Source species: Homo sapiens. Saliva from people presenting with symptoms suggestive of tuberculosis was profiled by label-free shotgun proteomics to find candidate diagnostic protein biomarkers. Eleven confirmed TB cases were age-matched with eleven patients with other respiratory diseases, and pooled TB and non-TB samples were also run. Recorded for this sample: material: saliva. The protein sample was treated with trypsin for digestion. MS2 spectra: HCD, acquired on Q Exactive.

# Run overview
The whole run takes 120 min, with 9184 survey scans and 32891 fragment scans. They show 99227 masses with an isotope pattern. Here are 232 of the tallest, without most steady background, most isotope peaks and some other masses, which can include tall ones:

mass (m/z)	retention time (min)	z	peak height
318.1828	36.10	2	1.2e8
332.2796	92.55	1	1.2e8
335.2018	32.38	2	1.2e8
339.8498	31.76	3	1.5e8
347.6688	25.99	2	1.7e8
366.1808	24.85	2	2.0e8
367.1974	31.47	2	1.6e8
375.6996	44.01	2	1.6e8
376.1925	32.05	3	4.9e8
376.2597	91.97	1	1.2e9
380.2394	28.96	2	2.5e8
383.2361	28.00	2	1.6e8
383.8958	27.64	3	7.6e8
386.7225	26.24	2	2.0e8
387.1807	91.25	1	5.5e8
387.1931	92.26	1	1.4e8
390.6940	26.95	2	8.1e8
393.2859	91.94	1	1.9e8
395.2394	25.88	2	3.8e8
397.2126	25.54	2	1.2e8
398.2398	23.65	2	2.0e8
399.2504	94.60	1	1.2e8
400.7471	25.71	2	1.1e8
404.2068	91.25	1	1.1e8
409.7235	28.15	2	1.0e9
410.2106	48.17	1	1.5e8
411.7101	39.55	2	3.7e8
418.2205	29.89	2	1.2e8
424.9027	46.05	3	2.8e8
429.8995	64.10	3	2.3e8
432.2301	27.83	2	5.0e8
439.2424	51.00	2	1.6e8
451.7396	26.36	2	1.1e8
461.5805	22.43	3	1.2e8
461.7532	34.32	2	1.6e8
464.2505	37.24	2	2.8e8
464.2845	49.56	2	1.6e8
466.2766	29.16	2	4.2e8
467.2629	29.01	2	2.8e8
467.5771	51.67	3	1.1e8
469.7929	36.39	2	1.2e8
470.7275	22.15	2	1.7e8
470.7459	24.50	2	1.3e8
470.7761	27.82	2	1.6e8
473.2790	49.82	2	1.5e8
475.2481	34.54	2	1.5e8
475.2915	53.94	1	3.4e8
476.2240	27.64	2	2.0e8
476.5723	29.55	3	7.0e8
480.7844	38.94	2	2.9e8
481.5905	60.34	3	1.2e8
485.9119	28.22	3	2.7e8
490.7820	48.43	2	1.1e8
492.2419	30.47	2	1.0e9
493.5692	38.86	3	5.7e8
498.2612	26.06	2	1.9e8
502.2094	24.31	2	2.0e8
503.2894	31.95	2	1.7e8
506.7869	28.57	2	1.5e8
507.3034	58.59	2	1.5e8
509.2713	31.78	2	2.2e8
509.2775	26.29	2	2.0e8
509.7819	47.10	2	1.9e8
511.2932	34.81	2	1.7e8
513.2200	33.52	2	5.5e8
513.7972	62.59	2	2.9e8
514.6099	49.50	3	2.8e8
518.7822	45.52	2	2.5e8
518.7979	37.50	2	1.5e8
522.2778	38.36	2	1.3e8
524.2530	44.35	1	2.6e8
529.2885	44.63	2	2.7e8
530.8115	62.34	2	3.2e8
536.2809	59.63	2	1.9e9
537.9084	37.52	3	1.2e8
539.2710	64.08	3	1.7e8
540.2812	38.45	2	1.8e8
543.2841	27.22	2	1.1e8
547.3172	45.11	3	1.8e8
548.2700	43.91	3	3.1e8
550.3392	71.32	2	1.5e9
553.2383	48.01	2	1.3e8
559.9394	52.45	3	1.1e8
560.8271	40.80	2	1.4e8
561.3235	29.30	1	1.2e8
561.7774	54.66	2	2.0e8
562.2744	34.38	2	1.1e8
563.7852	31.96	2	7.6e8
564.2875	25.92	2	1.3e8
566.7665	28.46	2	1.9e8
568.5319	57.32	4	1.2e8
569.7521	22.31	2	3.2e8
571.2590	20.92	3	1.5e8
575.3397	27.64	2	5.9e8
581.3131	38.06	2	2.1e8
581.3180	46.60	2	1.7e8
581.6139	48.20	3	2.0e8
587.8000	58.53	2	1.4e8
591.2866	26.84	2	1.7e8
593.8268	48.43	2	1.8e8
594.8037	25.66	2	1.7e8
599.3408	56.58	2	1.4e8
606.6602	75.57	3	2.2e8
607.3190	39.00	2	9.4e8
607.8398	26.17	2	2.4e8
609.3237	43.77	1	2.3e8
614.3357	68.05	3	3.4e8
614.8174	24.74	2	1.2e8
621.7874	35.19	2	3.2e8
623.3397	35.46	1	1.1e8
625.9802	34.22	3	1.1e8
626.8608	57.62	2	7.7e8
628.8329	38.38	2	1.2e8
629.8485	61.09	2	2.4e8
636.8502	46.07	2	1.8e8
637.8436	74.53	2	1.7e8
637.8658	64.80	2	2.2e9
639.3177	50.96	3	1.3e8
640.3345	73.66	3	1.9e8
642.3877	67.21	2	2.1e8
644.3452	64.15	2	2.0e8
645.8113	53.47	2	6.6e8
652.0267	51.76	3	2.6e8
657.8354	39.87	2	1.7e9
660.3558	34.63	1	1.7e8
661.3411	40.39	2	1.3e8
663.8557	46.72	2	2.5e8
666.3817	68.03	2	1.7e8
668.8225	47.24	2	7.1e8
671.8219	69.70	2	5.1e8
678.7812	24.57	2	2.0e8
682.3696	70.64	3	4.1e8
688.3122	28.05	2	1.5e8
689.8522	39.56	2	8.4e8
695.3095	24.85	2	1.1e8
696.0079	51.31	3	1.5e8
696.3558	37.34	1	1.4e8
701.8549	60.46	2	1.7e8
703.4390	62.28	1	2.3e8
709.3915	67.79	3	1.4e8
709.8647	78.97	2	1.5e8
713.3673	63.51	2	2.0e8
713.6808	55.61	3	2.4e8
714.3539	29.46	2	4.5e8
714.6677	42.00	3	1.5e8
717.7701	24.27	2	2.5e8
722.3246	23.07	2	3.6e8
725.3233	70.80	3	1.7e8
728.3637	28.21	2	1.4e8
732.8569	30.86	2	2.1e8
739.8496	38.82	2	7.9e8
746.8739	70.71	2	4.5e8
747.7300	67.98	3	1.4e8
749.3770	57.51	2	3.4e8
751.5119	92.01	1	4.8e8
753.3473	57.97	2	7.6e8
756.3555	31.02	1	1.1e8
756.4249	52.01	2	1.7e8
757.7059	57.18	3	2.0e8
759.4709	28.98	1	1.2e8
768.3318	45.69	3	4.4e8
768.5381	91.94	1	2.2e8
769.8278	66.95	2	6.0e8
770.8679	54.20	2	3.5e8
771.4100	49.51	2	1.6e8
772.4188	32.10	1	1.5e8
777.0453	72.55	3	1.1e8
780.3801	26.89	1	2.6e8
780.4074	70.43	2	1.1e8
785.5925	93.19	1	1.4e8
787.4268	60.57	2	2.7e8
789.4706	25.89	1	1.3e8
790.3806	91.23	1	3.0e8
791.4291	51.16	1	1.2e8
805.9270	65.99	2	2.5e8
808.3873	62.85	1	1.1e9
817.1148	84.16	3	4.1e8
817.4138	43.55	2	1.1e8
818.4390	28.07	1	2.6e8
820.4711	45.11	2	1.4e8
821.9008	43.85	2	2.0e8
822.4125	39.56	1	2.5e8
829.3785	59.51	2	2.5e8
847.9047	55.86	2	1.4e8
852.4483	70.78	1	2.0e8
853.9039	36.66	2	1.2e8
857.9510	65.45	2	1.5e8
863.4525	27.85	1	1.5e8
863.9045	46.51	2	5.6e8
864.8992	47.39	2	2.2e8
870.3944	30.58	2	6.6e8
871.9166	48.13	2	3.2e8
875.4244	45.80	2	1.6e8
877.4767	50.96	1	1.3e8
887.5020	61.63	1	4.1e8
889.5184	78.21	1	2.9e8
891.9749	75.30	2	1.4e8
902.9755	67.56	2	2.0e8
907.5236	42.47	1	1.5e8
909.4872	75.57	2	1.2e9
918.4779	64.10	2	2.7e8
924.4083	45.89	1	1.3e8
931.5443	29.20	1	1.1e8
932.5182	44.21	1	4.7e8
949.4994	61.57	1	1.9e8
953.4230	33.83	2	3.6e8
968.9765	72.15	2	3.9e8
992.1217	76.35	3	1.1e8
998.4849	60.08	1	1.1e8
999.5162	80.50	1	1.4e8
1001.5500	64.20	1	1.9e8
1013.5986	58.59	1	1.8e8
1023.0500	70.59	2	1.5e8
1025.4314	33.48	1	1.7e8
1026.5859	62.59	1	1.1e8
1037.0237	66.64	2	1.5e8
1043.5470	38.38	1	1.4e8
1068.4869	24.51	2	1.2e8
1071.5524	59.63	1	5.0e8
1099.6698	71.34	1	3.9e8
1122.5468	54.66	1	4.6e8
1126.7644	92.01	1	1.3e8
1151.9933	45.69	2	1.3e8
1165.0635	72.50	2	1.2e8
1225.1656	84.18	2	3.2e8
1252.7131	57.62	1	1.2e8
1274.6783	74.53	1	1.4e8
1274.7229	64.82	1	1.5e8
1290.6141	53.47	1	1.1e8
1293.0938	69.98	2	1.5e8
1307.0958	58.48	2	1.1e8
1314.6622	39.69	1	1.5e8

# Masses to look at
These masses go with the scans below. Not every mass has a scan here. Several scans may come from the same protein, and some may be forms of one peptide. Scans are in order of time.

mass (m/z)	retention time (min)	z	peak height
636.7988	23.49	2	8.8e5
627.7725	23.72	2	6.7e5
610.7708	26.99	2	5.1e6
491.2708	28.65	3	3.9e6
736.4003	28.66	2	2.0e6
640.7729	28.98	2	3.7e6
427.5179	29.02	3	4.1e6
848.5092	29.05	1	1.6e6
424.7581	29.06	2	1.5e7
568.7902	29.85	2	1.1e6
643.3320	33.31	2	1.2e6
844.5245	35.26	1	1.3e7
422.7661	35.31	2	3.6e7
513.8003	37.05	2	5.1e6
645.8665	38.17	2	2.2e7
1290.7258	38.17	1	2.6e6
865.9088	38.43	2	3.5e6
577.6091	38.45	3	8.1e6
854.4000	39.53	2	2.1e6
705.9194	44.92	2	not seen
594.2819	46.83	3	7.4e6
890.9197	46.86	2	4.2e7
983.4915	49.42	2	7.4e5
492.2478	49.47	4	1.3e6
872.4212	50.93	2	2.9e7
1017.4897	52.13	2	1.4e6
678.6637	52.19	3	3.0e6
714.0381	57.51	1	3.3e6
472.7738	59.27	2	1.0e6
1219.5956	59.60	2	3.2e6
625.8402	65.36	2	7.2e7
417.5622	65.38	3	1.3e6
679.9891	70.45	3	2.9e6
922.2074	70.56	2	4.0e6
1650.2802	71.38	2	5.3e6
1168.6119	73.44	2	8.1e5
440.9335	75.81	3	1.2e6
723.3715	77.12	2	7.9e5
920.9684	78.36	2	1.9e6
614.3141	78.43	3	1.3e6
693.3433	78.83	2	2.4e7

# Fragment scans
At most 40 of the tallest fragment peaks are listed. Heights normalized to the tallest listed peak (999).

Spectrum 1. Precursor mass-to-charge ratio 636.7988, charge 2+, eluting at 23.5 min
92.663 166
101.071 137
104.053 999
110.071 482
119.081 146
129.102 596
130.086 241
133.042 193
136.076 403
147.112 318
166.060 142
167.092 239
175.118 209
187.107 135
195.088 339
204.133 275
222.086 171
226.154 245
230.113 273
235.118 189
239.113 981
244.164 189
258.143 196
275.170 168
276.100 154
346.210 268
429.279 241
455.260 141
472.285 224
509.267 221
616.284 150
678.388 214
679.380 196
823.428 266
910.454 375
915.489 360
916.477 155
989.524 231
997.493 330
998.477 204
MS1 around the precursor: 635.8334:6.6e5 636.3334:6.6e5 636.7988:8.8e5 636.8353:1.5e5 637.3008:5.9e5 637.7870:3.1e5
Match: SGMSSGSGLYAQK - near certain
Protein: Serpin B13 (SERPINB13, Q9UIV8)
Explained peaks:
| m/z | ion |
|---|---|
| 147.11 | y1 |
| 275.17 | y2 |
| 346.21 | y3 |
| 509.27 | y4 |
| 679.38 | y6 |
| 823.43 | y8 |
| 910.45 | y9 |
| 997.49 | y10 |
| 276.10 | b3 |
| 129.10 | y1-H2O |
| 130.09 | y1-NH3 |
| 258.14 | y2-NH3 |
| 101.07 | immonium Q |
| 104.05 | immonium M |
| 136.08 | immonium Y |

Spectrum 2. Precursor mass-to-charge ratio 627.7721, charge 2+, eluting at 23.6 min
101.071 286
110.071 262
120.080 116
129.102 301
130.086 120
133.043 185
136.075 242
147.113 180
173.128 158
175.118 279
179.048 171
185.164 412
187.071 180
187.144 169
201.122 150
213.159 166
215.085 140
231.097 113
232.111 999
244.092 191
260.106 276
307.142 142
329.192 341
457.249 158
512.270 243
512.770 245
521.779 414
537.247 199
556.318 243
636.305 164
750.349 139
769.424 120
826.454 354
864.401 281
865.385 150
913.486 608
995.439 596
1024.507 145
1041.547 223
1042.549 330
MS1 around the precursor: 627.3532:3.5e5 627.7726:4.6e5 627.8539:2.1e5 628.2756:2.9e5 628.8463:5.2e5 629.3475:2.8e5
Match: C(cam)VMNNVTC(cam)TR - near certain
Protein: Fatty acid-binding protein 5 (FABP5, Q01469)
Explained peaks:
| m/z | ion |
|---|---|
| 175.12 | y1 |
| 537.25 | y4 |
| 636.31 | y5 |
| 750.35 | y6 |
| 864.40 | y7 |
| 995.44 | y8 |
| 260.11 | b2 |
| 133.04 | a1 |
| 232.11 | a2 |

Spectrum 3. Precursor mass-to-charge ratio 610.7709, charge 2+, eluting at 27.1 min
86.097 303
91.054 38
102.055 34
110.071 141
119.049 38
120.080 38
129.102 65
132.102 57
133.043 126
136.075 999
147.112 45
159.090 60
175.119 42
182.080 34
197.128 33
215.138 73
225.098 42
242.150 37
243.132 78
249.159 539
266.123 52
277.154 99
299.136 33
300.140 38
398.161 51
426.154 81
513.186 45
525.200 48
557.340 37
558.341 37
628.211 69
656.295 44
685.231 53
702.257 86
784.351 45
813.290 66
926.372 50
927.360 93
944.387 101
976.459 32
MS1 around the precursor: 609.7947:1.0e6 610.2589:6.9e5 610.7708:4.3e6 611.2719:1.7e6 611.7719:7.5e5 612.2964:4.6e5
Match: YLC(cam)GAHSDGQL - likely
Protein: Polymeric immunoglobulin receptor (PIGR, P01833), if the peptide is right
Explained peaks:
| m/z | ion |
|---|---|
| 132.10 | y1 |
| 656.30 | y6 |
| 784.35 | y8 |
| 944.39 | y9 |
| 277.15 | b2 |
| 242.15 | y2-H2O |
| 243.13 | y2-NH3 |
| 926.37 | y9-H2O |
| 927.36 | y9-NH3 |
| 249.16 | a2 |
| 225.10 | int(HS) |
| 266.12 | int(GAH) |
| 426.15 | int(C(cam)GAH) |
| 86.10 | immonium L/I |
| 110.07 | immonium H |
| 133.04 | immonium C(cam) |
| 136.08 | immonium Y |

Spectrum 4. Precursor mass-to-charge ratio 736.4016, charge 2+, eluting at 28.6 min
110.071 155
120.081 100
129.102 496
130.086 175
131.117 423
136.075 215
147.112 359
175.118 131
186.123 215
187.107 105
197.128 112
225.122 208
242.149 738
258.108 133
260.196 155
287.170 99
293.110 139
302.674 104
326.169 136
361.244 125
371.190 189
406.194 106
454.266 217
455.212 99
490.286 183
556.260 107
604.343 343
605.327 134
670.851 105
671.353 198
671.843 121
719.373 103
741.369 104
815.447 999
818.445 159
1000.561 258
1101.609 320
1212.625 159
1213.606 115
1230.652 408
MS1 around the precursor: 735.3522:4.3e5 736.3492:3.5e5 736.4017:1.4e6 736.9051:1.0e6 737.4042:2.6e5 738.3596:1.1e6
Match: LQETGKPLDETLK - near certain
Protein: Annexin A1 (ANXA1, P04083)
Explained peaks:
| m/z | ion |
|---|---|
| 147.11 | y1 |
| 260.20 | y2 |
| 361.24 | y3 |
| 490.29 | y4 |
| 815.45 | y7 |
| 1000.56 | y9 |
| 1101.61 | y10 |
| 1230.65 | y11 |
| 242.15 | b2 |
| 371.19 | b3 |
| 129.10 | y1-H2O |
| 130.09 | y1-NH3 |
| 670.85 | y12-H2O(2+) |
| 671.35 | y12-NH3(2+) |
| 225.12 | b2-NH3 |
| 455.21 | b4-NH3 |
| 186.12 | int(GK) |
| 258.11 | int(QE) |
| 287.17 | int(TGK) |
| 326.17 | int(PLD) |
| 454.27 | int(KPLD) |
| 556.26 | int(PLDET) |

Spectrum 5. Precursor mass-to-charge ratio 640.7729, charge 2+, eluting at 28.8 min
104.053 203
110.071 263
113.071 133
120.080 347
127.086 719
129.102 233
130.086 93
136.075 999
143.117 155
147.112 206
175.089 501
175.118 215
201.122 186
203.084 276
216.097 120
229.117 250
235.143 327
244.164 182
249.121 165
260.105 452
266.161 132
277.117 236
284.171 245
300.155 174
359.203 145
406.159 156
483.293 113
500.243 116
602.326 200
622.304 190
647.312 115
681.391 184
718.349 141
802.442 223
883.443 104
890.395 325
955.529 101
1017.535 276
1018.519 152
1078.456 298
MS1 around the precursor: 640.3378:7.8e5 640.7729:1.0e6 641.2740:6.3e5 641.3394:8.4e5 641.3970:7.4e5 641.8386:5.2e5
Match: AMGMGDAFSEHK - near certain
Protein: Serpin B13 (SERPINB13, Q9UIV8)
Explained peaks:
| m/z | ion |
|---|---|
| 147.11 | y1 |
| 284.17 | y2 |
| 500.24 | y4 |
| 647.31 | y5 |
| 718.35 | y6 |
| 890.40 | y8 |
| 1078.46 | y10 |
| 203.08 | b2 |
| 260.11 | b3 |
| 129.10 | y1-H2O |
| 130.09 | y1-NH3 |
| 266.16 | y2-H2O |
| 175.09 | a2 |
| 104.05 | immonium M |
| 110.07 | immonium H |
| 120.08 | immonium F |

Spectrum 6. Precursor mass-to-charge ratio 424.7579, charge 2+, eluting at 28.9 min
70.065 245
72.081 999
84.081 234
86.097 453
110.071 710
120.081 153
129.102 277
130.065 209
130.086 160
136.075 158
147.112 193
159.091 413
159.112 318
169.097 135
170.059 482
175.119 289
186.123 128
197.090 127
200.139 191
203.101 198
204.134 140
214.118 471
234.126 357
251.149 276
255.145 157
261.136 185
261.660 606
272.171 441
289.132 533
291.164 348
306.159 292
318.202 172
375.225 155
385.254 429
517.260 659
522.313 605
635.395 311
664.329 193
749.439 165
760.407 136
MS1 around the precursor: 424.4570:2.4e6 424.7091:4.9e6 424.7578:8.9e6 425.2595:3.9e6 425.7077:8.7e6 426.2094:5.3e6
Match: VNLHLPR - near certain
Protein: Serpin B13 (SERPINB13, Q9UIV8)
Explained peaks:
| m/z | ion |
|---|---|
| 175.12 | y1 |
| 272.17 | y2 |
| 385.25 | y3 |
| 522.31 | y4 |
| 261.66 | y4(2+) |
| 635.40 | y5 |
| 318.20 | y5(2+) |
| 749.44 | y6 |
| 375.23 | y6(2+) |
| 214.12 | b2 |
| 255.15 | y2-NH3 |
| 197.09 | b2-NH3 |
| 186.12 | a2 |
| 251.15 | int(LH) |
| 70.07 | immonium P |
| 72.08 | immonium V |
| 86.10 | immonium L/I |
| 110.07 | immonium H |

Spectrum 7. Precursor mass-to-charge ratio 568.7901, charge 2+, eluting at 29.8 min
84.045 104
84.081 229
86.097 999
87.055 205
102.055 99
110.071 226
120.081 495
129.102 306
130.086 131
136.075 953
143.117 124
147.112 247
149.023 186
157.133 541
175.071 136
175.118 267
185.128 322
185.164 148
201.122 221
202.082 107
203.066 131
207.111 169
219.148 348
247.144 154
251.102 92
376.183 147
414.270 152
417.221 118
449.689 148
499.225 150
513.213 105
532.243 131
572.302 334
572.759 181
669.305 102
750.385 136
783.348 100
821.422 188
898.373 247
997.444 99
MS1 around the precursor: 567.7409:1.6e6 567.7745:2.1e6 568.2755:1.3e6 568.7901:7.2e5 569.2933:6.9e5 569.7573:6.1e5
Match: SDLAQQYGVR - toss-up
Protein: Protein disulfide-isomerase (P4HB, P07237), if the peptide is right
Explained peaks:
| m/z | ion |
|---|---|
| 175.12 | y1 |
| 750.39 | y6 |
| 821.42 | y7 |
| 203.07 | b2 |
| 175.07 | a2 |
| 84.05 | immonium Q-NH3 |
| 86.10 | immonium L/I |
| 136.08 | immonium Y |

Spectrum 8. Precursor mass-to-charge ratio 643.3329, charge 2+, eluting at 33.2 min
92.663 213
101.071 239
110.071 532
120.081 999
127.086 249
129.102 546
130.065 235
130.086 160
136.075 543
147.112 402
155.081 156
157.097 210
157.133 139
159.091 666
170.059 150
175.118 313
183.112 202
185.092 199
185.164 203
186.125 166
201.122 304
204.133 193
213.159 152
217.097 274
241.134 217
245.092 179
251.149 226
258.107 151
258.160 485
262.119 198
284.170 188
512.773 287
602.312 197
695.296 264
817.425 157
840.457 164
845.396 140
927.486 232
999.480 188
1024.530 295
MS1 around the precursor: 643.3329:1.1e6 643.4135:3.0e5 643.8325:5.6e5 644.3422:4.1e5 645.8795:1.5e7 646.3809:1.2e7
Match: FNPSSDVAALHK - likely
Protein: Annexin A1 (ANXA1, P04083), if the peptide is right
Explained peaks:
| m/z | ion |
|---|---|
| 147.11 | y1 |
| 284.17 | y2 |
| 840.46 | y8 |
| 927.49 | y9 |
| 1024.53 | y10 |
| 512.77 | y10(2+) |
| 262.12 | b2 |
| 129.10 | y1-H2O |
| 130.09 | y1-NH3 |
| 245.09 | b2-NH3 |
| 110.07 | immonium H |
| 120.08 | immonium F |

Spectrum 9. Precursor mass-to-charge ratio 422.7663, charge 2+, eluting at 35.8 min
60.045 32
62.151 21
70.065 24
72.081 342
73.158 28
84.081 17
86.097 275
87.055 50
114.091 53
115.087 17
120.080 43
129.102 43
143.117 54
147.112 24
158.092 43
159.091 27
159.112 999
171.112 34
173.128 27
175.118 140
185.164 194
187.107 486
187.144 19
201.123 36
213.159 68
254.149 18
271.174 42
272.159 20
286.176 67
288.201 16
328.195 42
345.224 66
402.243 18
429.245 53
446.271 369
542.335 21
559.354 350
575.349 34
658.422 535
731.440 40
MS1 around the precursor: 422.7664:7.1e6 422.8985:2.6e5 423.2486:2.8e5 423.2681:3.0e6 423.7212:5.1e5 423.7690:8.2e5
Match: SVVITGLR - near certain
Protein: Polymeric immunoglobulin receptor (PIGR, P01833)
Explained peaks:
| m/z | ion |
|---|---|
| 175.12 | y1 |
| 288.20 | y2 |
| 345.22 | y3 |
| 446.27 | y4 |
| 559.35 | y5 |
| 658.42 | y6 |
| 187.11 | b2 |
| 286.18 | b3 |
| 158.09 | y1-NH3 |
| 271.17 | y2-NH3 |
| 328.20 | y3-NH3 |
| 429.25 | y4-NH3 |
| 60.05 | a1 |
| 159.11 | a2 |
| 143.12 | int(GL-CO) |
| 171.11 | int(GL) |
| 185.16 | int(VI-CO) |
| 213.16 | int(VI) |
| 254.15 | int(ITG-H2O) |
| 272.16 | int(ITG) |
| 72.08 | immonium V |
| 86.10 | immonium L/I |

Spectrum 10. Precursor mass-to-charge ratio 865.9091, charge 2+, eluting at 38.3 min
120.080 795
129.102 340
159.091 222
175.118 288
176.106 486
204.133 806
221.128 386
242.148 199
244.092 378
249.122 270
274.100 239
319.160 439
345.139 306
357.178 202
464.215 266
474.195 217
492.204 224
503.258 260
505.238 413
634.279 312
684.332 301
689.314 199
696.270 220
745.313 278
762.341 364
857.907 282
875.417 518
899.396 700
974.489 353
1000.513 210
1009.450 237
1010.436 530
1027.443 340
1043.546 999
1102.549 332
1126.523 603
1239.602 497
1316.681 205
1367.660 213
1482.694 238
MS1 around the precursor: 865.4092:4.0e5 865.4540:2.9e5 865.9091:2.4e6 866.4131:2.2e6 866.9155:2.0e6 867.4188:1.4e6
Match: FTDGALVQHQEWDGK - near certain
Protein: Fatty acid-binding protein 5 (FABP5, Q01469) (or a close relative)
Explained peaks:
| m/z | ion |
|---|---|
| 204.13 | y2 |
| 319.16 | y3 |
| 505.24 | y4 |
| 634.28 | y5 |
| 762.34 | y6 |
| 899.40 | y7 |
| 1027.44 | y8 |
| 1126.52 | y9 |
| 1239.60 | y10 |
| 1367.66 | y12 |
| 684.33 | y12(2+) |
| 1482.69 | y13 |
| 249.12 | b2 |
| 492.20 | b5 |
| 129.10 | y1-H2O |
| 745.31 | y6-NH3 |
| 1009.45 | y8-H2O |
| 1010.44 | y8-NH3 |
| 474.20 | b5-H2O |
| 221.13 | a2 |
| 464.22 | a5 |
| 242.15 | int(GAL) |
| 244.09 | int(DGA) |
| 274.10 | int(TDG) |
| 345.14 | int(TDGA) |
| 357.18 | int(DGAL) |
| 120.08 | immonium F |
| 159.09 | immonium W |

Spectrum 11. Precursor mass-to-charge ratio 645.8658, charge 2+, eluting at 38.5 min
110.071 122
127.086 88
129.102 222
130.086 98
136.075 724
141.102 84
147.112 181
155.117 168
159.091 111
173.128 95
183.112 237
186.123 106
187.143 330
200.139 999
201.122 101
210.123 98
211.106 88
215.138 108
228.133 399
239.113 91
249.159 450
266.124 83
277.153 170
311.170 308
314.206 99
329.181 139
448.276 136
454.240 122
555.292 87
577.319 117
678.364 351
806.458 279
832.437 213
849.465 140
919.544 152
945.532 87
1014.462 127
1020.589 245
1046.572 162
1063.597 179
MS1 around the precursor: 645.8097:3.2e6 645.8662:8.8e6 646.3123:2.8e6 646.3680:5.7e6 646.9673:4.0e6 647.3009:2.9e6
Match: NLTIK(carb)TESTLK - very likely
Protein: Fatty acid-binding protein 5 (FABP5, Q01469) (or a close relative)
Explained peaks:
| m/z | ion |
|---|---|
| 147.11 | y1 |
| 448.28 | y4 |
| 577.32 | y5 |
| 678.36 | y6 |
| 849.47 | y7 |
| 1063.60 | y9 |
| 228.13 | b2 |
| 329.18 | b3 |
| 129.10 | y1-H2O |
| 130.09 | y1-NH3 |
| 832.44 | y7-NH3 |
| 1046.57 | y9-NH3 |
| 210.12 | b2-H2O |
| 211.11 | b2-NH3 |
| 311.17 | b3-H2O |
| 200.14 | a2 |
| 187.14 | int(LT-CO) |
| 215.14 | int(LT) |

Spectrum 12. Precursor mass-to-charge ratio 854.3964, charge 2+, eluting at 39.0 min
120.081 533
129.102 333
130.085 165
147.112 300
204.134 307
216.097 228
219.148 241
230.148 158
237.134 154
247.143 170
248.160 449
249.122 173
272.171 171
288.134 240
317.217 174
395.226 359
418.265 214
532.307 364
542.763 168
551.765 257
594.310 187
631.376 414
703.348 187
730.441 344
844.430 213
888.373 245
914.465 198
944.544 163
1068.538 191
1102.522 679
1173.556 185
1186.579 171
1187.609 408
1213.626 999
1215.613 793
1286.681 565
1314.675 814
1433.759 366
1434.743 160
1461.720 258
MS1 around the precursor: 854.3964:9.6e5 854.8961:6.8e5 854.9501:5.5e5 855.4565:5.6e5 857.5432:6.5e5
Match: QSSGEN(deam)C(cam)DVVVNTLGK - very likely
Protein: Polymeric immunoglobulin receptor (PIGR, P01833)
Explained peaks:
| m/z | ion |
|---|---|
| 147.11 | y1 |
| 204.13 | y2 |
| 317.22 | y3 |
| 418.27 | y4 |
| 532.31 | y5 |
| 631.38 | y6 |
| 730.44 | y7 |
| 944.54 | y9 |
| 216.10 | b2 |
| 129.10 | y1-H2O |
| 130.09 | y1-NH3 |

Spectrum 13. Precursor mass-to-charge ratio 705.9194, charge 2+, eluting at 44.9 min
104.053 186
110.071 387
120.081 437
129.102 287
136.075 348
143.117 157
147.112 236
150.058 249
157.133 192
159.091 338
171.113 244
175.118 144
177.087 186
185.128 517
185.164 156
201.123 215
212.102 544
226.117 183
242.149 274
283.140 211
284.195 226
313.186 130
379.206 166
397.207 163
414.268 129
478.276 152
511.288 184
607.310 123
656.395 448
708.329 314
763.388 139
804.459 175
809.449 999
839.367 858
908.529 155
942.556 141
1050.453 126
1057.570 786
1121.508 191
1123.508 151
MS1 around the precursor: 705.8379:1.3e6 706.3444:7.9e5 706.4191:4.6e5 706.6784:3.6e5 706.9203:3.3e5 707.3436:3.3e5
Match: IAVAAASK(carb)PAVEIK - long shot
Protein: Cellular retinoic acid-binding protein 2 (CRABP2, P29373), if the peptide is right
Explained peaks:
| m/z | ion |
|---|---|
| 147.11 | y1 |
| 656.40 | y6 |
| 185.13 | b2 |
| 284.20 | b3 |
| 129.10 | y1-H2O |
| 157.13 | a2 |

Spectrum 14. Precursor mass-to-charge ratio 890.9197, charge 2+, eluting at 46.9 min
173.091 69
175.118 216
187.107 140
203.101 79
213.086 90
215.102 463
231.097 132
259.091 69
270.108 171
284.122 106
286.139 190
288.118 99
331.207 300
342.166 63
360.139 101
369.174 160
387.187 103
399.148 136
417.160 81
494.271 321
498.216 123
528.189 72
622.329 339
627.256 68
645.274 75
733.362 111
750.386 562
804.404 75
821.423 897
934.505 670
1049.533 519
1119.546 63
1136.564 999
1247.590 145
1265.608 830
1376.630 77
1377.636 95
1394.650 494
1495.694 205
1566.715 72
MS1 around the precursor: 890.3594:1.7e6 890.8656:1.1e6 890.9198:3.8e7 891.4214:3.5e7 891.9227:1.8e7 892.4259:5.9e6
Match: VDATEESDLAQQYGVR - near certain
Protein: Protein disulfide-isomerase (P4HB, P07237)
Explained peaks:
| m/z | ion |
|---|---|
| 175.12 | y1 |
| 331.21 | y3 |
| 494.27 | y4 |
| 622.33 | y5 |
| 750.39 | y6 |
| 821.42 | y7 |
| 934.51 | y8 |
| 1049.53 | y9 |
| 1136.56 | y10 |
| 1265.61 | y11 |
| 1394.65 | y12 |
| 1495.69 | y13 |
| 215.10 | b2 |
| 286.14 | b3 |
| 387.19 | b4 |
| 645.27 | b6 |
| 733.36 | y6-NH3 |
| 804.40 | y7-NH3 |
| 1119.55 | y10-NH3 |
| 1247.59 | y11-H2O |
| 1376.63 | y12-H2O |
| 369.17 | b4-H2O |
| 498.22 | b5-H2O |
| 627.26 | b6-H2O |
| 187.11 | a2 |
| 173.09 | int(AT) |
| 203.10 | int(TE-CO) |
| 213.09 | int(TE-H2O) |
| 231.10 | int(TE) |
| 259.09 | int(EE) |
| 270.11 | int(DAT-H2O) |
| 288.12 | int(DAT) |
| 360.14 | int(TEE) |
| 417.16 | int(DATE) |
| 1377.64 | y12-H2O iso1 |

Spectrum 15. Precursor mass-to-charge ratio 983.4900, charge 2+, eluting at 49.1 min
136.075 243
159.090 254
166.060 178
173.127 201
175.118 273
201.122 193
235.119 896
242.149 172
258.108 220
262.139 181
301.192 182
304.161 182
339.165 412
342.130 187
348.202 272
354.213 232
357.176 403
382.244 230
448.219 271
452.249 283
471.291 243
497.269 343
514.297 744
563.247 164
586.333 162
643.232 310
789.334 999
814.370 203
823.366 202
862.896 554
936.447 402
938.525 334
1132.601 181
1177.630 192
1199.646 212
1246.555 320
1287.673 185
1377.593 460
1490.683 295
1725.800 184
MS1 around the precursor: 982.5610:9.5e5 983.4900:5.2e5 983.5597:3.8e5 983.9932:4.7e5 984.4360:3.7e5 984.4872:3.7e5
Match: IKPHLMSQELPEDWDK - near certain
Protein: Protein disulfide-isomerase (P4HB, P07237)
Explained peaks:
| m/z | ion |
|---|---|
| 262.14 | y2 |
| 448.22 | y3 |
| 563.25 | y4 |
| 789.33 | y6 |
| 1246.56 | y10 |
| 1377.59 | y11 |
| 1490.68 | y12 |
| 814.37 | y13(2+) |
| 862.90 | y14(2+) |
| 1177.63 | b10 |
| 342.13 | int(PED) |
| 348.20 | int(PHL) |
| 643.23 | int(PEDWD) |
| 159.09 | immonium W |

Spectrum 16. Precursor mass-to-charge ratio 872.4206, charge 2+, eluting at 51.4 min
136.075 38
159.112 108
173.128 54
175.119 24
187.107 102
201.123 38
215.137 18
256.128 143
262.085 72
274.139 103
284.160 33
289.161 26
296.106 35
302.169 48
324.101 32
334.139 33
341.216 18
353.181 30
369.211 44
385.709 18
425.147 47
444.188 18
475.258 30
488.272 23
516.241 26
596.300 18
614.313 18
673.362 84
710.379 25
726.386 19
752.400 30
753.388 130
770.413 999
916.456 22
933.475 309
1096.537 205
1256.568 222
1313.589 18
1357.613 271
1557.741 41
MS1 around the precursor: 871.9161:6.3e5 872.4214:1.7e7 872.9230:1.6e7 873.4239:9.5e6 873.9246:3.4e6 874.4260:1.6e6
Match: SVSITC(cam)YYPPTSVNR - near certain
Protein: Polymeric immunoglobulin receptor (PIGR, P01833)
Explained peaks:
| m/z | ion |
|---|---|
| 175.12 | y1 |
| 289.16 | y2 |
| 475.26 | y4 |
| 673.36 | y6 |
| 770.41 | y7 |
| 385.71 | y7(2+) |
| 933.48 | y8 |
| 1096.54 | y9 |
| 1256.57 | y10 |
| 1357.61 | y11 |
| 1557.74 | y13 |
| 187.11 | b2 |
| 274.14 | b3 |
| 488.27 | b5 |
| 752.40 | y7-H2O |
| 753.39 | y7-NH3 |
| 916.46 | y8-NH3 |
| 256.13 | b3-H2O |
| 369.21 | b4-H2O |
| 159.11 | a2 |
| 173.13 | int(SI-CO) |
| 201.12 | int(SI) |
| 215.14 | int(IT) |
| 262.09 | int(TC(cam)) |
| 284.16 | int(SIT-H2O) |
| 296.11 | int(C(cam)Y-CO) |
| 302.17 | int(SIT) |
| 324.10 | int(C(cam)Y) |
| 425.15 | int(TC(cam)Y) |
| 596.30 | int(PPTSVN) |
| 136.08 | immonium Y |

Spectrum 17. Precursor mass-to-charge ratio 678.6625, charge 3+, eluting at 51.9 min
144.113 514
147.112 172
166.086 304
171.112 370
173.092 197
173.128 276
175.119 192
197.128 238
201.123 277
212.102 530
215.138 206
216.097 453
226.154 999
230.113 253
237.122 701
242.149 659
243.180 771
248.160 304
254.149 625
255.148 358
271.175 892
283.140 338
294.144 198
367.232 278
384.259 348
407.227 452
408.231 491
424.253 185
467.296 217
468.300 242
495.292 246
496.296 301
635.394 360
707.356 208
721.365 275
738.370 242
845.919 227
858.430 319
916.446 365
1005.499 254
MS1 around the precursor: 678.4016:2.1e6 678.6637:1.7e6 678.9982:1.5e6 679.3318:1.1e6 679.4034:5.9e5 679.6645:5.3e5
Match: none found

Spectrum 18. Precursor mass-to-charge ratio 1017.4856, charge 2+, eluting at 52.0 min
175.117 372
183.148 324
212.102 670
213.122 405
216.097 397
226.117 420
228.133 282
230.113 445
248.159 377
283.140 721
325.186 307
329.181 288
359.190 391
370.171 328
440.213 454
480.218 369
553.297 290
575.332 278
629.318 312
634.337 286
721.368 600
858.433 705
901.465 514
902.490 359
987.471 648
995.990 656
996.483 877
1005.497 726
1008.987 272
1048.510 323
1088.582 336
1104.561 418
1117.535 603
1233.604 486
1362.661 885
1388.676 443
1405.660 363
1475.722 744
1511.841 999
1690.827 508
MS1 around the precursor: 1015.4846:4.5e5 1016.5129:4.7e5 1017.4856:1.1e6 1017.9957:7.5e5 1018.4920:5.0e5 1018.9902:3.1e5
Match: unidentified

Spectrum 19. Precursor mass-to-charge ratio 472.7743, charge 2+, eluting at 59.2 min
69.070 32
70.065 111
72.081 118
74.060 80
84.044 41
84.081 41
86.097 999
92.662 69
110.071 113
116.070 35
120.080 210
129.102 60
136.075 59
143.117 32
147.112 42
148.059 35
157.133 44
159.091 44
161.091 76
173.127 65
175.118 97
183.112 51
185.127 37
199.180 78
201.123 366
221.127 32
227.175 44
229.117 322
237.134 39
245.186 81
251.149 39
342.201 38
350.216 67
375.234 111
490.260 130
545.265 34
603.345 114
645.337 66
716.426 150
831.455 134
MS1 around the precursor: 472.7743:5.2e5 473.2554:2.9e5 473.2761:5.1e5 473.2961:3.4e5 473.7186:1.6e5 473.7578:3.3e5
Match: IDLIDSLR - near certain
Protein: Interferon-induced GTP-binding protein Mx1 (MX1, P20591) (or a close relative)
Explained peaks:
| m/z | ion |
|---|---|
| 175.12 | y1 |
| 375.23 | y3 |
| 490.26 | y4 |
| 603.35 | y5 |
| 716.43 | y6 |
| 831.46 | y7 |
| 229.12 | b2 |
| 342.20 | b3 |
| 201.12 | a2 |
| 199.18 | int(LI-CO) |
| 227.18 | int(LI) |
| 86.10 | immonium L/I |

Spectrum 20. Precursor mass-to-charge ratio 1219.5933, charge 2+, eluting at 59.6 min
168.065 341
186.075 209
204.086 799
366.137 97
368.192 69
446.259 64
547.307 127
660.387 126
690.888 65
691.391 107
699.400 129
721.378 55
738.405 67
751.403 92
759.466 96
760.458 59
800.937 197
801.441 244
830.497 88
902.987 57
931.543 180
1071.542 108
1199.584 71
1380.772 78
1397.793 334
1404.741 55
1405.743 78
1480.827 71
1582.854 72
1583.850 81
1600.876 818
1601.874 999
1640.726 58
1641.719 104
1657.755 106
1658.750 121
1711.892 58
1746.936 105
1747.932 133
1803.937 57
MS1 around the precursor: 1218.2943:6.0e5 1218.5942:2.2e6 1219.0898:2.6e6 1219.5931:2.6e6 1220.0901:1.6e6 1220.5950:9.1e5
Match: VPGN(HexNAc2Hex3Fuc1)VTAVLGETLK with an M+2 precursor - very likely
Protein: Polymeric immunoglobulin receptor (PIGR, P01833)
Explained peaks:
| m/z | ion |
|---|---|
| 547.31 | y5 |
| 660.39 | y6 |
| 759.47 | y7 |
| 830.50 | y8 |
| 931.54 | y9 |
| 368.19 | b4 |
| 168.07 | HexNAc-2H2O |
| 186.08 | HexNAc-H2O |
| 204.09 | HexNAc |
| 366.14 | HexHexNAc |
| 699.40 | Y0(2+) |
| 800.94 | Y1(2+) |
| 1397.79 | Y0 |
| 1600.88 | Y1 |
| 1746.94 | Y1+Fuc |
| 801.44 | Y1(2+) iso1 |
| 1601.87 | Y1 iso1 |
| 1747.93 | Y1+Fuc iso1 |

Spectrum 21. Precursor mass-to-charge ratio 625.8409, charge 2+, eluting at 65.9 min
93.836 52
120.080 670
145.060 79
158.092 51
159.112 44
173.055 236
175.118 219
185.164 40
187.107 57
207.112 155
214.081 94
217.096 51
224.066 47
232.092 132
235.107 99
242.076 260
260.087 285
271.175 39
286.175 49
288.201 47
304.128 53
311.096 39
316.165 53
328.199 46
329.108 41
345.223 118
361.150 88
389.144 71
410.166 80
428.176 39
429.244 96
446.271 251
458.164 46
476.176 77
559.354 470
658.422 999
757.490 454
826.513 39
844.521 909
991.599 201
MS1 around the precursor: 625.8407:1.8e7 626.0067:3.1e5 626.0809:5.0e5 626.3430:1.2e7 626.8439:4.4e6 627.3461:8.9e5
Compared with scan 9, the neutral mass is about 406.15 Da heavier. Shared peaks include scan 9's y1, y2, y3, y4, y5 and y6.
Match: DGSFSVVITGLR - near certain
Protein: Polymeric immunoglobulin receptor (PIGR, P01833)
Explained peaks:
| m/z | ion |
|---|---|
| 175.12 | y1 |
| 288.20 | y2 |
| 345.22 | y3 |
| 446.27 | y4 |
| 559.35 | y5 |
| 658.42 | y6 |
| 757.49 | y7 |
| 844.52 | y8 |
| 991.60 | y9 |
| 173.06 | b2 |
| 260.09 | b3 |
| 158.09 | y1-NH3 |
| 271.18 | y2-NH3 |
| 328.20 | y3-NH3 |
| 429.24 | y4-NH3 |
| 826.51 | y8-H2O |
| 242.08 | b3-H2O |
| 389.14 | b4-H2O |
| 476.18 | b5-H2O |
| 145.06 | a2 |
| 232.09 | a3 |
| 159.11 | int(SV-CO) |
| 187.11 | int(SV) |
| 207.11 | int(SF-CO) |
| 217.10 | int(SF-H2O) |
| 235.11 | int(SF) |
| 286.18 | int(SVV) |
| 120.08 | immonium F |

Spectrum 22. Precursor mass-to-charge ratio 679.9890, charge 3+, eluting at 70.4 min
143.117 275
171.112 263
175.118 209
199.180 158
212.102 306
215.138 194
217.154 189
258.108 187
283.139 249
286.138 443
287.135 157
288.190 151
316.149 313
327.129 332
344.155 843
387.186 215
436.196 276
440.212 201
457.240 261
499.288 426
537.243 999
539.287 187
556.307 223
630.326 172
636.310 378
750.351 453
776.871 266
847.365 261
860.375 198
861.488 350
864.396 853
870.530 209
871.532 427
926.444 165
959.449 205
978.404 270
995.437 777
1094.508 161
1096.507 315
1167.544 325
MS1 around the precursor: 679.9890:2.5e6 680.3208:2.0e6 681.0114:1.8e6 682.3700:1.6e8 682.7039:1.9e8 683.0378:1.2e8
Compared with scan 2, this peptide measures about 783.42 Da heavier. Recurring here: scan 2's y1, y4, y5, y6, y7 and y8.
Match: DGK(carb)LVVEC(cam)VMNNVTC(cam)TR - very likely; or (carb)-DGKLVVEC(cam)VMNNVTC(cam)TR - long shot
Protein: Fatty acid-binding protein 5 (FABP5, Q01469)
Explained peaks for the first candidate:
| m/z | ion |
|---|---|
| 175.12 | y1 |
| 436.20 | y3 |
| 537.24 | y4 |
| 636.31 | y5 |
| 750.35 | y6 |
| 864.40 | y7 |
| 995.44 | y8 |
| 1094.51 | y9 |
| 344.16 | b3 |
| 457.24 | b4 |
| 556.31 | b5 |
| 847.37 | y7-NH3 |
| 978.40 | y8-NH3 |
| 327.13 | b3-NH3 |
| 440.21 | b4-NH3 |
| 926.44 | b8-H2O |

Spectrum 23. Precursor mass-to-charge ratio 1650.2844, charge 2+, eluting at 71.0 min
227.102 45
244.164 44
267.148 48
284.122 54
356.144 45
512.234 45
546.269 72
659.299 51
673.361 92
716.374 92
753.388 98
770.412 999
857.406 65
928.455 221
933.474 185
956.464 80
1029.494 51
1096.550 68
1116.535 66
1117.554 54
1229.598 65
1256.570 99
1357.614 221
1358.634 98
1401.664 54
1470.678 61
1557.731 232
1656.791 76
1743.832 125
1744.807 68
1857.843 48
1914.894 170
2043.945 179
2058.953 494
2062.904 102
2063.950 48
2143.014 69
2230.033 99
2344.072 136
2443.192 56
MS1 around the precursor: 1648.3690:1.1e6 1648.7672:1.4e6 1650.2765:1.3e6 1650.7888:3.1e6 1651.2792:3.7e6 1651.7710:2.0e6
Against scan 16, this peptide measures about 1555.73 Da heavier. The peaks in common include that scan's y6, y7, y8, y9, y10, y11 and y13.
Match: SPIFGPEEVNSVEGNSVSITC(cam)YYPPTSVNR - near certain
Protein: Polymeric immunoglobulin receptor (PIGR, P01833)
Explained peaks:
| m/z | ion |
|---|---|
| 673.36 | y6 |
| 770.41 | y7 |
| 933.47 | y8 |
| 1096.55 | y9 |
| 1256.57 | y10 |
| 1357.61 | y11 |
| 1557.73 | y13 |
| 1656.79 | y14 |
| 1743.83 | y15 |
| 1914.89 | y17 |
| 2043.95 | y18 |
| 2143.01 | y19 |
| 2230.03 | y20 |
| 2344.07 | y21 |
| 857.41 | b8 |
| 956.46 | b9 |
| 753.39 | y7-NH3 |
| 227.10 | int(PE) |
| 284.12 | int(GPE) |
| 356.14 | int(PEE) |

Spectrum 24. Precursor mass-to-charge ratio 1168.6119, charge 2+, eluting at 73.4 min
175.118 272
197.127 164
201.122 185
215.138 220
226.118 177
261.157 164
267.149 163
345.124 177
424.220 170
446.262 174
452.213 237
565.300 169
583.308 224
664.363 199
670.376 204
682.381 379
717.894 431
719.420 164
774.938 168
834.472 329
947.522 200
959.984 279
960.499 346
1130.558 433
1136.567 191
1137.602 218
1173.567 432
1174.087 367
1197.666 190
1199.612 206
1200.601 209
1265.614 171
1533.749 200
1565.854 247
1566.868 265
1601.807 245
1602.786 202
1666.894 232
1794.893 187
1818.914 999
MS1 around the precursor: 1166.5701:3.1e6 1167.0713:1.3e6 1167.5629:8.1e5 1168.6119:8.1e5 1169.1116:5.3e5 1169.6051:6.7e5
Match: ESGPVLVKPTETLTLTC(cam)TVSGF - toss-up
Protein: Immunoglobulin heavy variable 2-26 (IGHV2-26, A0A0B4J1V2), if the peptide is right
Explained peaks:
| m/z | ion |
|---|---|
| 1199.61 | y11 |
| 583.31 | b6 |
| 682.38 | b7 |
| 1137.60 | b11 |
| 1565.85 | b15 |
| 1666.89 | b16 |
| 452.21 | b5-H2O |
| 565.30 | b6-H2O |
| 664.36 | b7-H2O |
| 717.89 | b14-H2O(2+) |
| 774.94 | b15-NH3(2+) |
| 1566.87 | b15 iso1 |

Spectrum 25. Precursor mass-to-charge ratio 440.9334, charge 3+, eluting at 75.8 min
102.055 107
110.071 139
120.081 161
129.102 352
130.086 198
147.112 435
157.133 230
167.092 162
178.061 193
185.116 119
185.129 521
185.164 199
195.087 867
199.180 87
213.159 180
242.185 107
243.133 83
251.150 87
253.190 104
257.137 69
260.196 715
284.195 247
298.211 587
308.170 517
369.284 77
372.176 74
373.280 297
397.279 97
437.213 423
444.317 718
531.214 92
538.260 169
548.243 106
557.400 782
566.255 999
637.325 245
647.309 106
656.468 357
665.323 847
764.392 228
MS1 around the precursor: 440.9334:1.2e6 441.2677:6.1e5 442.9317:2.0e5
Match: GHLEEVVLALLK - near certain
Protein: Annexin A1 (ANXA1, P04083)
Explained peaks:
| m/z | ion |
|---|---|
| 147.11 | y1 |
| 260.20 | y2 |
| 373.28 | y3 |
| 444.32 | y4 |
| 557.40 | y5 |
| 656.47 | y6 |
| 195.09 | b2 |
| 308.17 | b3 |
| 437.21 | b4 |
| 566.26 | b5 |
| 665.32 | b6 |
| 764.39 | b7 |
| 129.10 | y1-H2O |
| 130.09 | y1-NH3 |
| 242.19 | y2-H2O |
| 548.24 | b5-H2O |
| 647.31 | b6-H2O |
| 167.09 | a2 |
| 538.26 | a5 |
| 637.33 | a6 |
| 157.13 | int(LA-CO) |
| 185.13 | int(LA) |
| 185.16 | int(VL-CO) |
| 213.16 | int(VL) |
| 243.13 | int(LE) |
| 251.15 | int(HL) |
| 284.20 | int(VLA) |
| 298.21 | int(LAL) |
| 372.18 | int(LEE) |
| 397.28 | int(VLAL) |
| 102.06 | immonium E |
| 110.07 | immonium H |

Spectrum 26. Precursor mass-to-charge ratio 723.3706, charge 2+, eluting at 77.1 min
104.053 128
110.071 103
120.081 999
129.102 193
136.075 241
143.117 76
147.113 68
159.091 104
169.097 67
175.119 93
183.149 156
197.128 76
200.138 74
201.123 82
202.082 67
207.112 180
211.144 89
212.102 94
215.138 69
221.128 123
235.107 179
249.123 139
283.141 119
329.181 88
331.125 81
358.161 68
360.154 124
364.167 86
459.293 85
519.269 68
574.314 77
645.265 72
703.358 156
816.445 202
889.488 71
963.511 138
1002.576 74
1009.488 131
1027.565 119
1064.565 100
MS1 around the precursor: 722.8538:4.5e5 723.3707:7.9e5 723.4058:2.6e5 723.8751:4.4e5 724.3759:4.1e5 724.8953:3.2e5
Match: FSFTFLEDLQAK - near certain
Protein: Serpin B13 (SERPINB13, Q9UIV8)
Explained peaks:
| m/z | ion |
|---|---|
| 147.11 | y1 |
| 459.29 | y4 |
| 574.31 | y5 |
| 703.36 | y6 |
| 816.45 | y7 |
| 963.51 | y8 |
| 1064.57 | y9 |
| 235.11 | b2 |
| 129.10 | y1-H2O |
| 200.14 | y2-H2O |
| 201.12 | y2-NH3 |
| 329.18 | y3-NH3 |
| 364.17 | b3-H2O |
| 207.11 | a2 |
| 221.13 | int(FT-CO) |
| 249.12 | int(FT) |
| 358.16 | int(LED) |
| 120.08 | immonium F |

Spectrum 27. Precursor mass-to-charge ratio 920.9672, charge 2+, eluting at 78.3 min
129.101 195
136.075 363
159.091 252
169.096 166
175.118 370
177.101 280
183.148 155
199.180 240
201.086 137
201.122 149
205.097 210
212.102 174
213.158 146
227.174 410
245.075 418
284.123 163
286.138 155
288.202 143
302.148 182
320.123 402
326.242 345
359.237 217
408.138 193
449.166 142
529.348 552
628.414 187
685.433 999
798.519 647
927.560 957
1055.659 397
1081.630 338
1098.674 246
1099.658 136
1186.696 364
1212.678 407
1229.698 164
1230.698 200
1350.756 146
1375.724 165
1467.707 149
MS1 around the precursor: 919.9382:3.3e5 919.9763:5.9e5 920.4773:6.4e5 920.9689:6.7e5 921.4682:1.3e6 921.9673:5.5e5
Match: GFDEYMK(carb)ELGVGIALR - very likely
Protein: Fatty acid-binding protein 5 (FABP5, Q01469)
Explained peaks:
| m/z | ion |
|---|---|
| 175.12 | y1 |
| 288.20 | y2 |
| 359.24 | y3 |
| 529.35 | y5 |
| 628.41 | y6 |
| 685.43 | y7 |
| 798.52 | y8 |
| 927.56 | y9 |
| 1229.70 | y11 |
| 205.10 | b2 |
| 320.12 | b3 |
| 449.17 | b4 |
| 1081.63 | y10-NH3 |
| 1212.68 | y11-NH3 |
| 1375.72 | y12-NH3 |
| 177.10 | a2 |
| 245.08 | int(DE) |
| 408.14 | int(DEY) |
| 136.08 | immonium Y |
| 1230.70 | y11 iso1 |

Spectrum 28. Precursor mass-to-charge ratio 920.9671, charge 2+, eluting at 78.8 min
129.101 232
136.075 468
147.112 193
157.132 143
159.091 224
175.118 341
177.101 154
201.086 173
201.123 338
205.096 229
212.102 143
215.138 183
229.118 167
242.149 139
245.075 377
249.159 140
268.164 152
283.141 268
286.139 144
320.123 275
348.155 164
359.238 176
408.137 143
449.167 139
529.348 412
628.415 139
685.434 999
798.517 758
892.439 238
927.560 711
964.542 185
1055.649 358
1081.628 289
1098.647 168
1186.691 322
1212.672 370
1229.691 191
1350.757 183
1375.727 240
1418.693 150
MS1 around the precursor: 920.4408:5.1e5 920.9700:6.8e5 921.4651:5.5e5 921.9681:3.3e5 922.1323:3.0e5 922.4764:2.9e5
The same precursor as scan 27. The peaks in common include that scan's y1, y3, y5, y6, y7, y8, y9 and y11.
Match: GFDEYMK(carb)ELGVGIALR - very likely
Protein: Fatty acid-binding protein 5 (FABP5, Q01469)
Explained peaks:
| m/z | ion |
|---|---|
| 175.12 | y1 |
| 359.24 | y3 |
| 529.35 | y5 |
| 628.42 | y6 |
| 685.43 | y7 |
| 798.52 | y8 |
| 927.56 | y9 |
| 1098.65 | y10 |
| 1229.69 | y11 |
| 892.44 | y15(2+) |
| 205.10 | b2 |
| 320.12 | b3 |
| 449.17 | b4 |
| 1081.63 | y10-NH3 |
| 1212.67 | y11-NH3 |
| 1375.73 | y12-NH3 |
| 177.10 | a2 |
| 242.15 | int(GIA) |
| 245.08 | int(DE) |
| 408.14 | int(DEY) |
| 136.08 | immonium Y |

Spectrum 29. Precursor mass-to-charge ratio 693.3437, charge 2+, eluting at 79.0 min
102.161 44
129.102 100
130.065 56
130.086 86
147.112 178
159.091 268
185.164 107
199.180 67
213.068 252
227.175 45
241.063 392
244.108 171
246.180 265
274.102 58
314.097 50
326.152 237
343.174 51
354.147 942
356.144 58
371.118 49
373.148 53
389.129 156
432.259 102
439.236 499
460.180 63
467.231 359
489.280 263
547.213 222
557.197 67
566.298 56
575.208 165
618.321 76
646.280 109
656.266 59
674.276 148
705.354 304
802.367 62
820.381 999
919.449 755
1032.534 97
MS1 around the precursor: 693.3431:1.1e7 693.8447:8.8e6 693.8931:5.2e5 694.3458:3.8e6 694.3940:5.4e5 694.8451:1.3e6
Match: C(pyrocam)PLLVDSEGWVK - likely
Protein: Polymeric immunoglobulin receptor (PIGR, P01833), if the peptide is right
Explained peaks:
| m/z | ion |
|---|---|
| 147.11 | y1 |
| 246.18 | y2 |
| 432.26 | y3 |
| 489.28 | y4 |
| 618.32 | y5 |
| 705.35 | y6 |
| 820.38 | y7 |
| 919.45 | y8 |
| 1032.53 | y9 |
| 241.06 | b2 |
| 354.15 | b3 |
| 467.23 | b4 |
| 566.30 | b5 |
| 129.10 | y1-H2O |
| 130.09 | y1-NH3 |
| 802.37 | y7-H2O |
| 213.07 | a2 |
| 326.15 | a3 |
| 439.24 | a4 |
| 199.18 | int(LL-CO) |
| 227.18 | int(LL) |
| 244.11 | int(GW) |
| 274.10 | int(SEG) |
| 343.17 | int(GWV) |
| 373.15 | int(EGW) |
| 389.13 | int(DSEG) |
| 460.18 | int(SEGW) |
| 159.09 | immonium W |

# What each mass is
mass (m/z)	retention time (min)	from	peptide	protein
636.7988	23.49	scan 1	SGMSSGSGLYAQK	SERPINB13
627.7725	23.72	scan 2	C(cam)VMNNVTC(cam)TR	FABP5
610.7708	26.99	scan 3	YLC(cam)GAHSDGQL (uncertain)	PIGR, if the peptide is right
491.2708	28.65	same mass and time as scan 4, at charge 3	LQETGKPLDETLK	ANXA1
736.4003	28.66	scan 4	LQETGKPLDETLK	ANXA1
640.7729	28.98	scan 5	AMGMGDAFSEHK	SERPINB13
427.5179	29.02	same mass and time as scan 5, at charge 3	AMGMGDAFSEHK	SERPINB13
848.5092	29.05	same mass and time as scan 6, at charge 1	VNLHLPR	SERPINB13
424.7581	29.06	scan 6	VNLHLPR	SERPINB13
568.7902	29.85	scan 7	SDLAQQYGVR (uncertain)	P4HB, if the peptide is right
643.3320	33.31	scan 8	FNPSSDVAALHK (uncertain)	ANXA1, if the peptide is right
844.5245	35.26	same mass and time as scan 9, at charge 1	SVVITGLR	PIGR
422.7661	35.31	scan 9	SVVITGLR	PIGR
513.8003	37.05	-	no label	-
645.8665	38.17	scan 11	NLTIK(carb)TESTLK	FABP5 (or a close relative)
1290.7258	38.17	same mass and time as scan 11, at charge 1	NLTIK(carb)TESTLK	FABP5 (or a close relative)
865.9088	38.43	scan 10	FTDGALVQHQEWDGK	FABP5 (or a close relative)
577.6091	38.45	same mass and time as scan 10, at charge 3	FTDGALVQHQEWDGK	FABP5 (or a close relative)
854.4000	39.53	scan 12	QSSGEN(deam)C(cam)DVVVNTLGK	PIGR
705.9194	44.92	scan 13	IAVAAASK(carb)PAVEIK (only a guess)	CRABP2, if the peptide is right
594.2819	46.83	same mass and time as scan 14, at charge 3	VDATEESDLAQQYGVR	P4HB
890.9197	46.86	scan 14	VDATEESDLAQQYGVR	P4HB
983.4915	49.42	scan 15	IKPHLMSQELPEDWDK	P4HB
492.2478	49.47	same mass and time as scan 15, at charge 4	IKPHLMSQELPEDWDK	P4HB
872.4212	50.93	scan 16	SVSITC(cam)YYPPTSVNR	PIGR
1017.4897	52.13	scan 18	no label	-
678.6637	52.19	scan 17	no label	-
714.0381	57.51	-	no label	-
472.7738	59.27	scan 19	IDLIDSLR	MX1 (or a close relative)
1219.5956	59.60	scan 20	VPGN(HexNAc2Hex3Fuc1)VTAVLGETLK with an M+2 precursor	PIGR
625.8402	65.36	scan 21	DGSFSVVITGLR	PIGR
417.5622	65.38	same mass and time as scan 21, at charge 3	DGSFSVVITGLR	PIGR
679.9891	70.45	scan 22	DGK(carb)LVVEC(cam)VMNNVTC(cam)TR (site uncertain)	FABP5
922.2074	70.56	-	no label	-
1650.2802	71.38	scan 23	SPIFGPEEVNSVEGNSVSITC(cam)YYPPTSVNR	PIGR
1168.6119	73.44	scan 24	ESGPVLVKPTETLTLTC(cam)TVSGF (uncertain)	IGHV2-26, if the peptide is right
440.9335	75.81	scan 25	GHLEEVVLALLK	ANXA1
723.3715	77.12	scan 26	FSFTFLEDLQAK	SERPINB13
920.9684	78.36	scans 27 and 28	GFDEYMK(carb)ELGVGIALR	FABP5
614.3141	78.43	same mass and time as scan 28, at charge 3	GFDEYMK(carb)ELGVGIALR	FABP5
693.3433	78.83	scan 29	C(pyrocam)PLLVDSEGWVK (uncertain)	PIGR, if the peptide is right

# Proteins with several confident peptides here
- Scans 1, 5, 6 and 26: 4 peptides of Serpin B13 (SERPINB13, Q9UIV8). These scans cover residues 220-231, 281-287, 302-313 and 317-329 of its 391 residues.
- Scans 2, 10, 11, 22, 27 and 28: 5 peptides of Fatty acid-binding protein 5 (FABP5, Q01469). These scans cover residues 18-33, 51-61, 89-103 and 113-129 of its 135 residues. 2 of the peptides could also come from a close relative.
- Scans 4 and 25: 2 peptides of Annexin A1 (ANXA1, P04083). These scans cover residues 85-97 and 102-113 of its 346 residues. Scan 8 may belong here too.
- Scans 9, 12, 16, 20, 21 and 23: 6 peptides of Polymeric immunoglobulin receptor (PIGR, P01833). These scans cover residues 20-49, 273-288, 305-316 and 466-479 of its 764 residues. Scans 3 and 29 may belong here too.
- Scans 14 and 15: 2 peptides of Protein disulfide-isomerase (P4HB, P07237). These scans cover residues 82-97 and 351-366 of its 508 residues. Scan 7 may belong here too.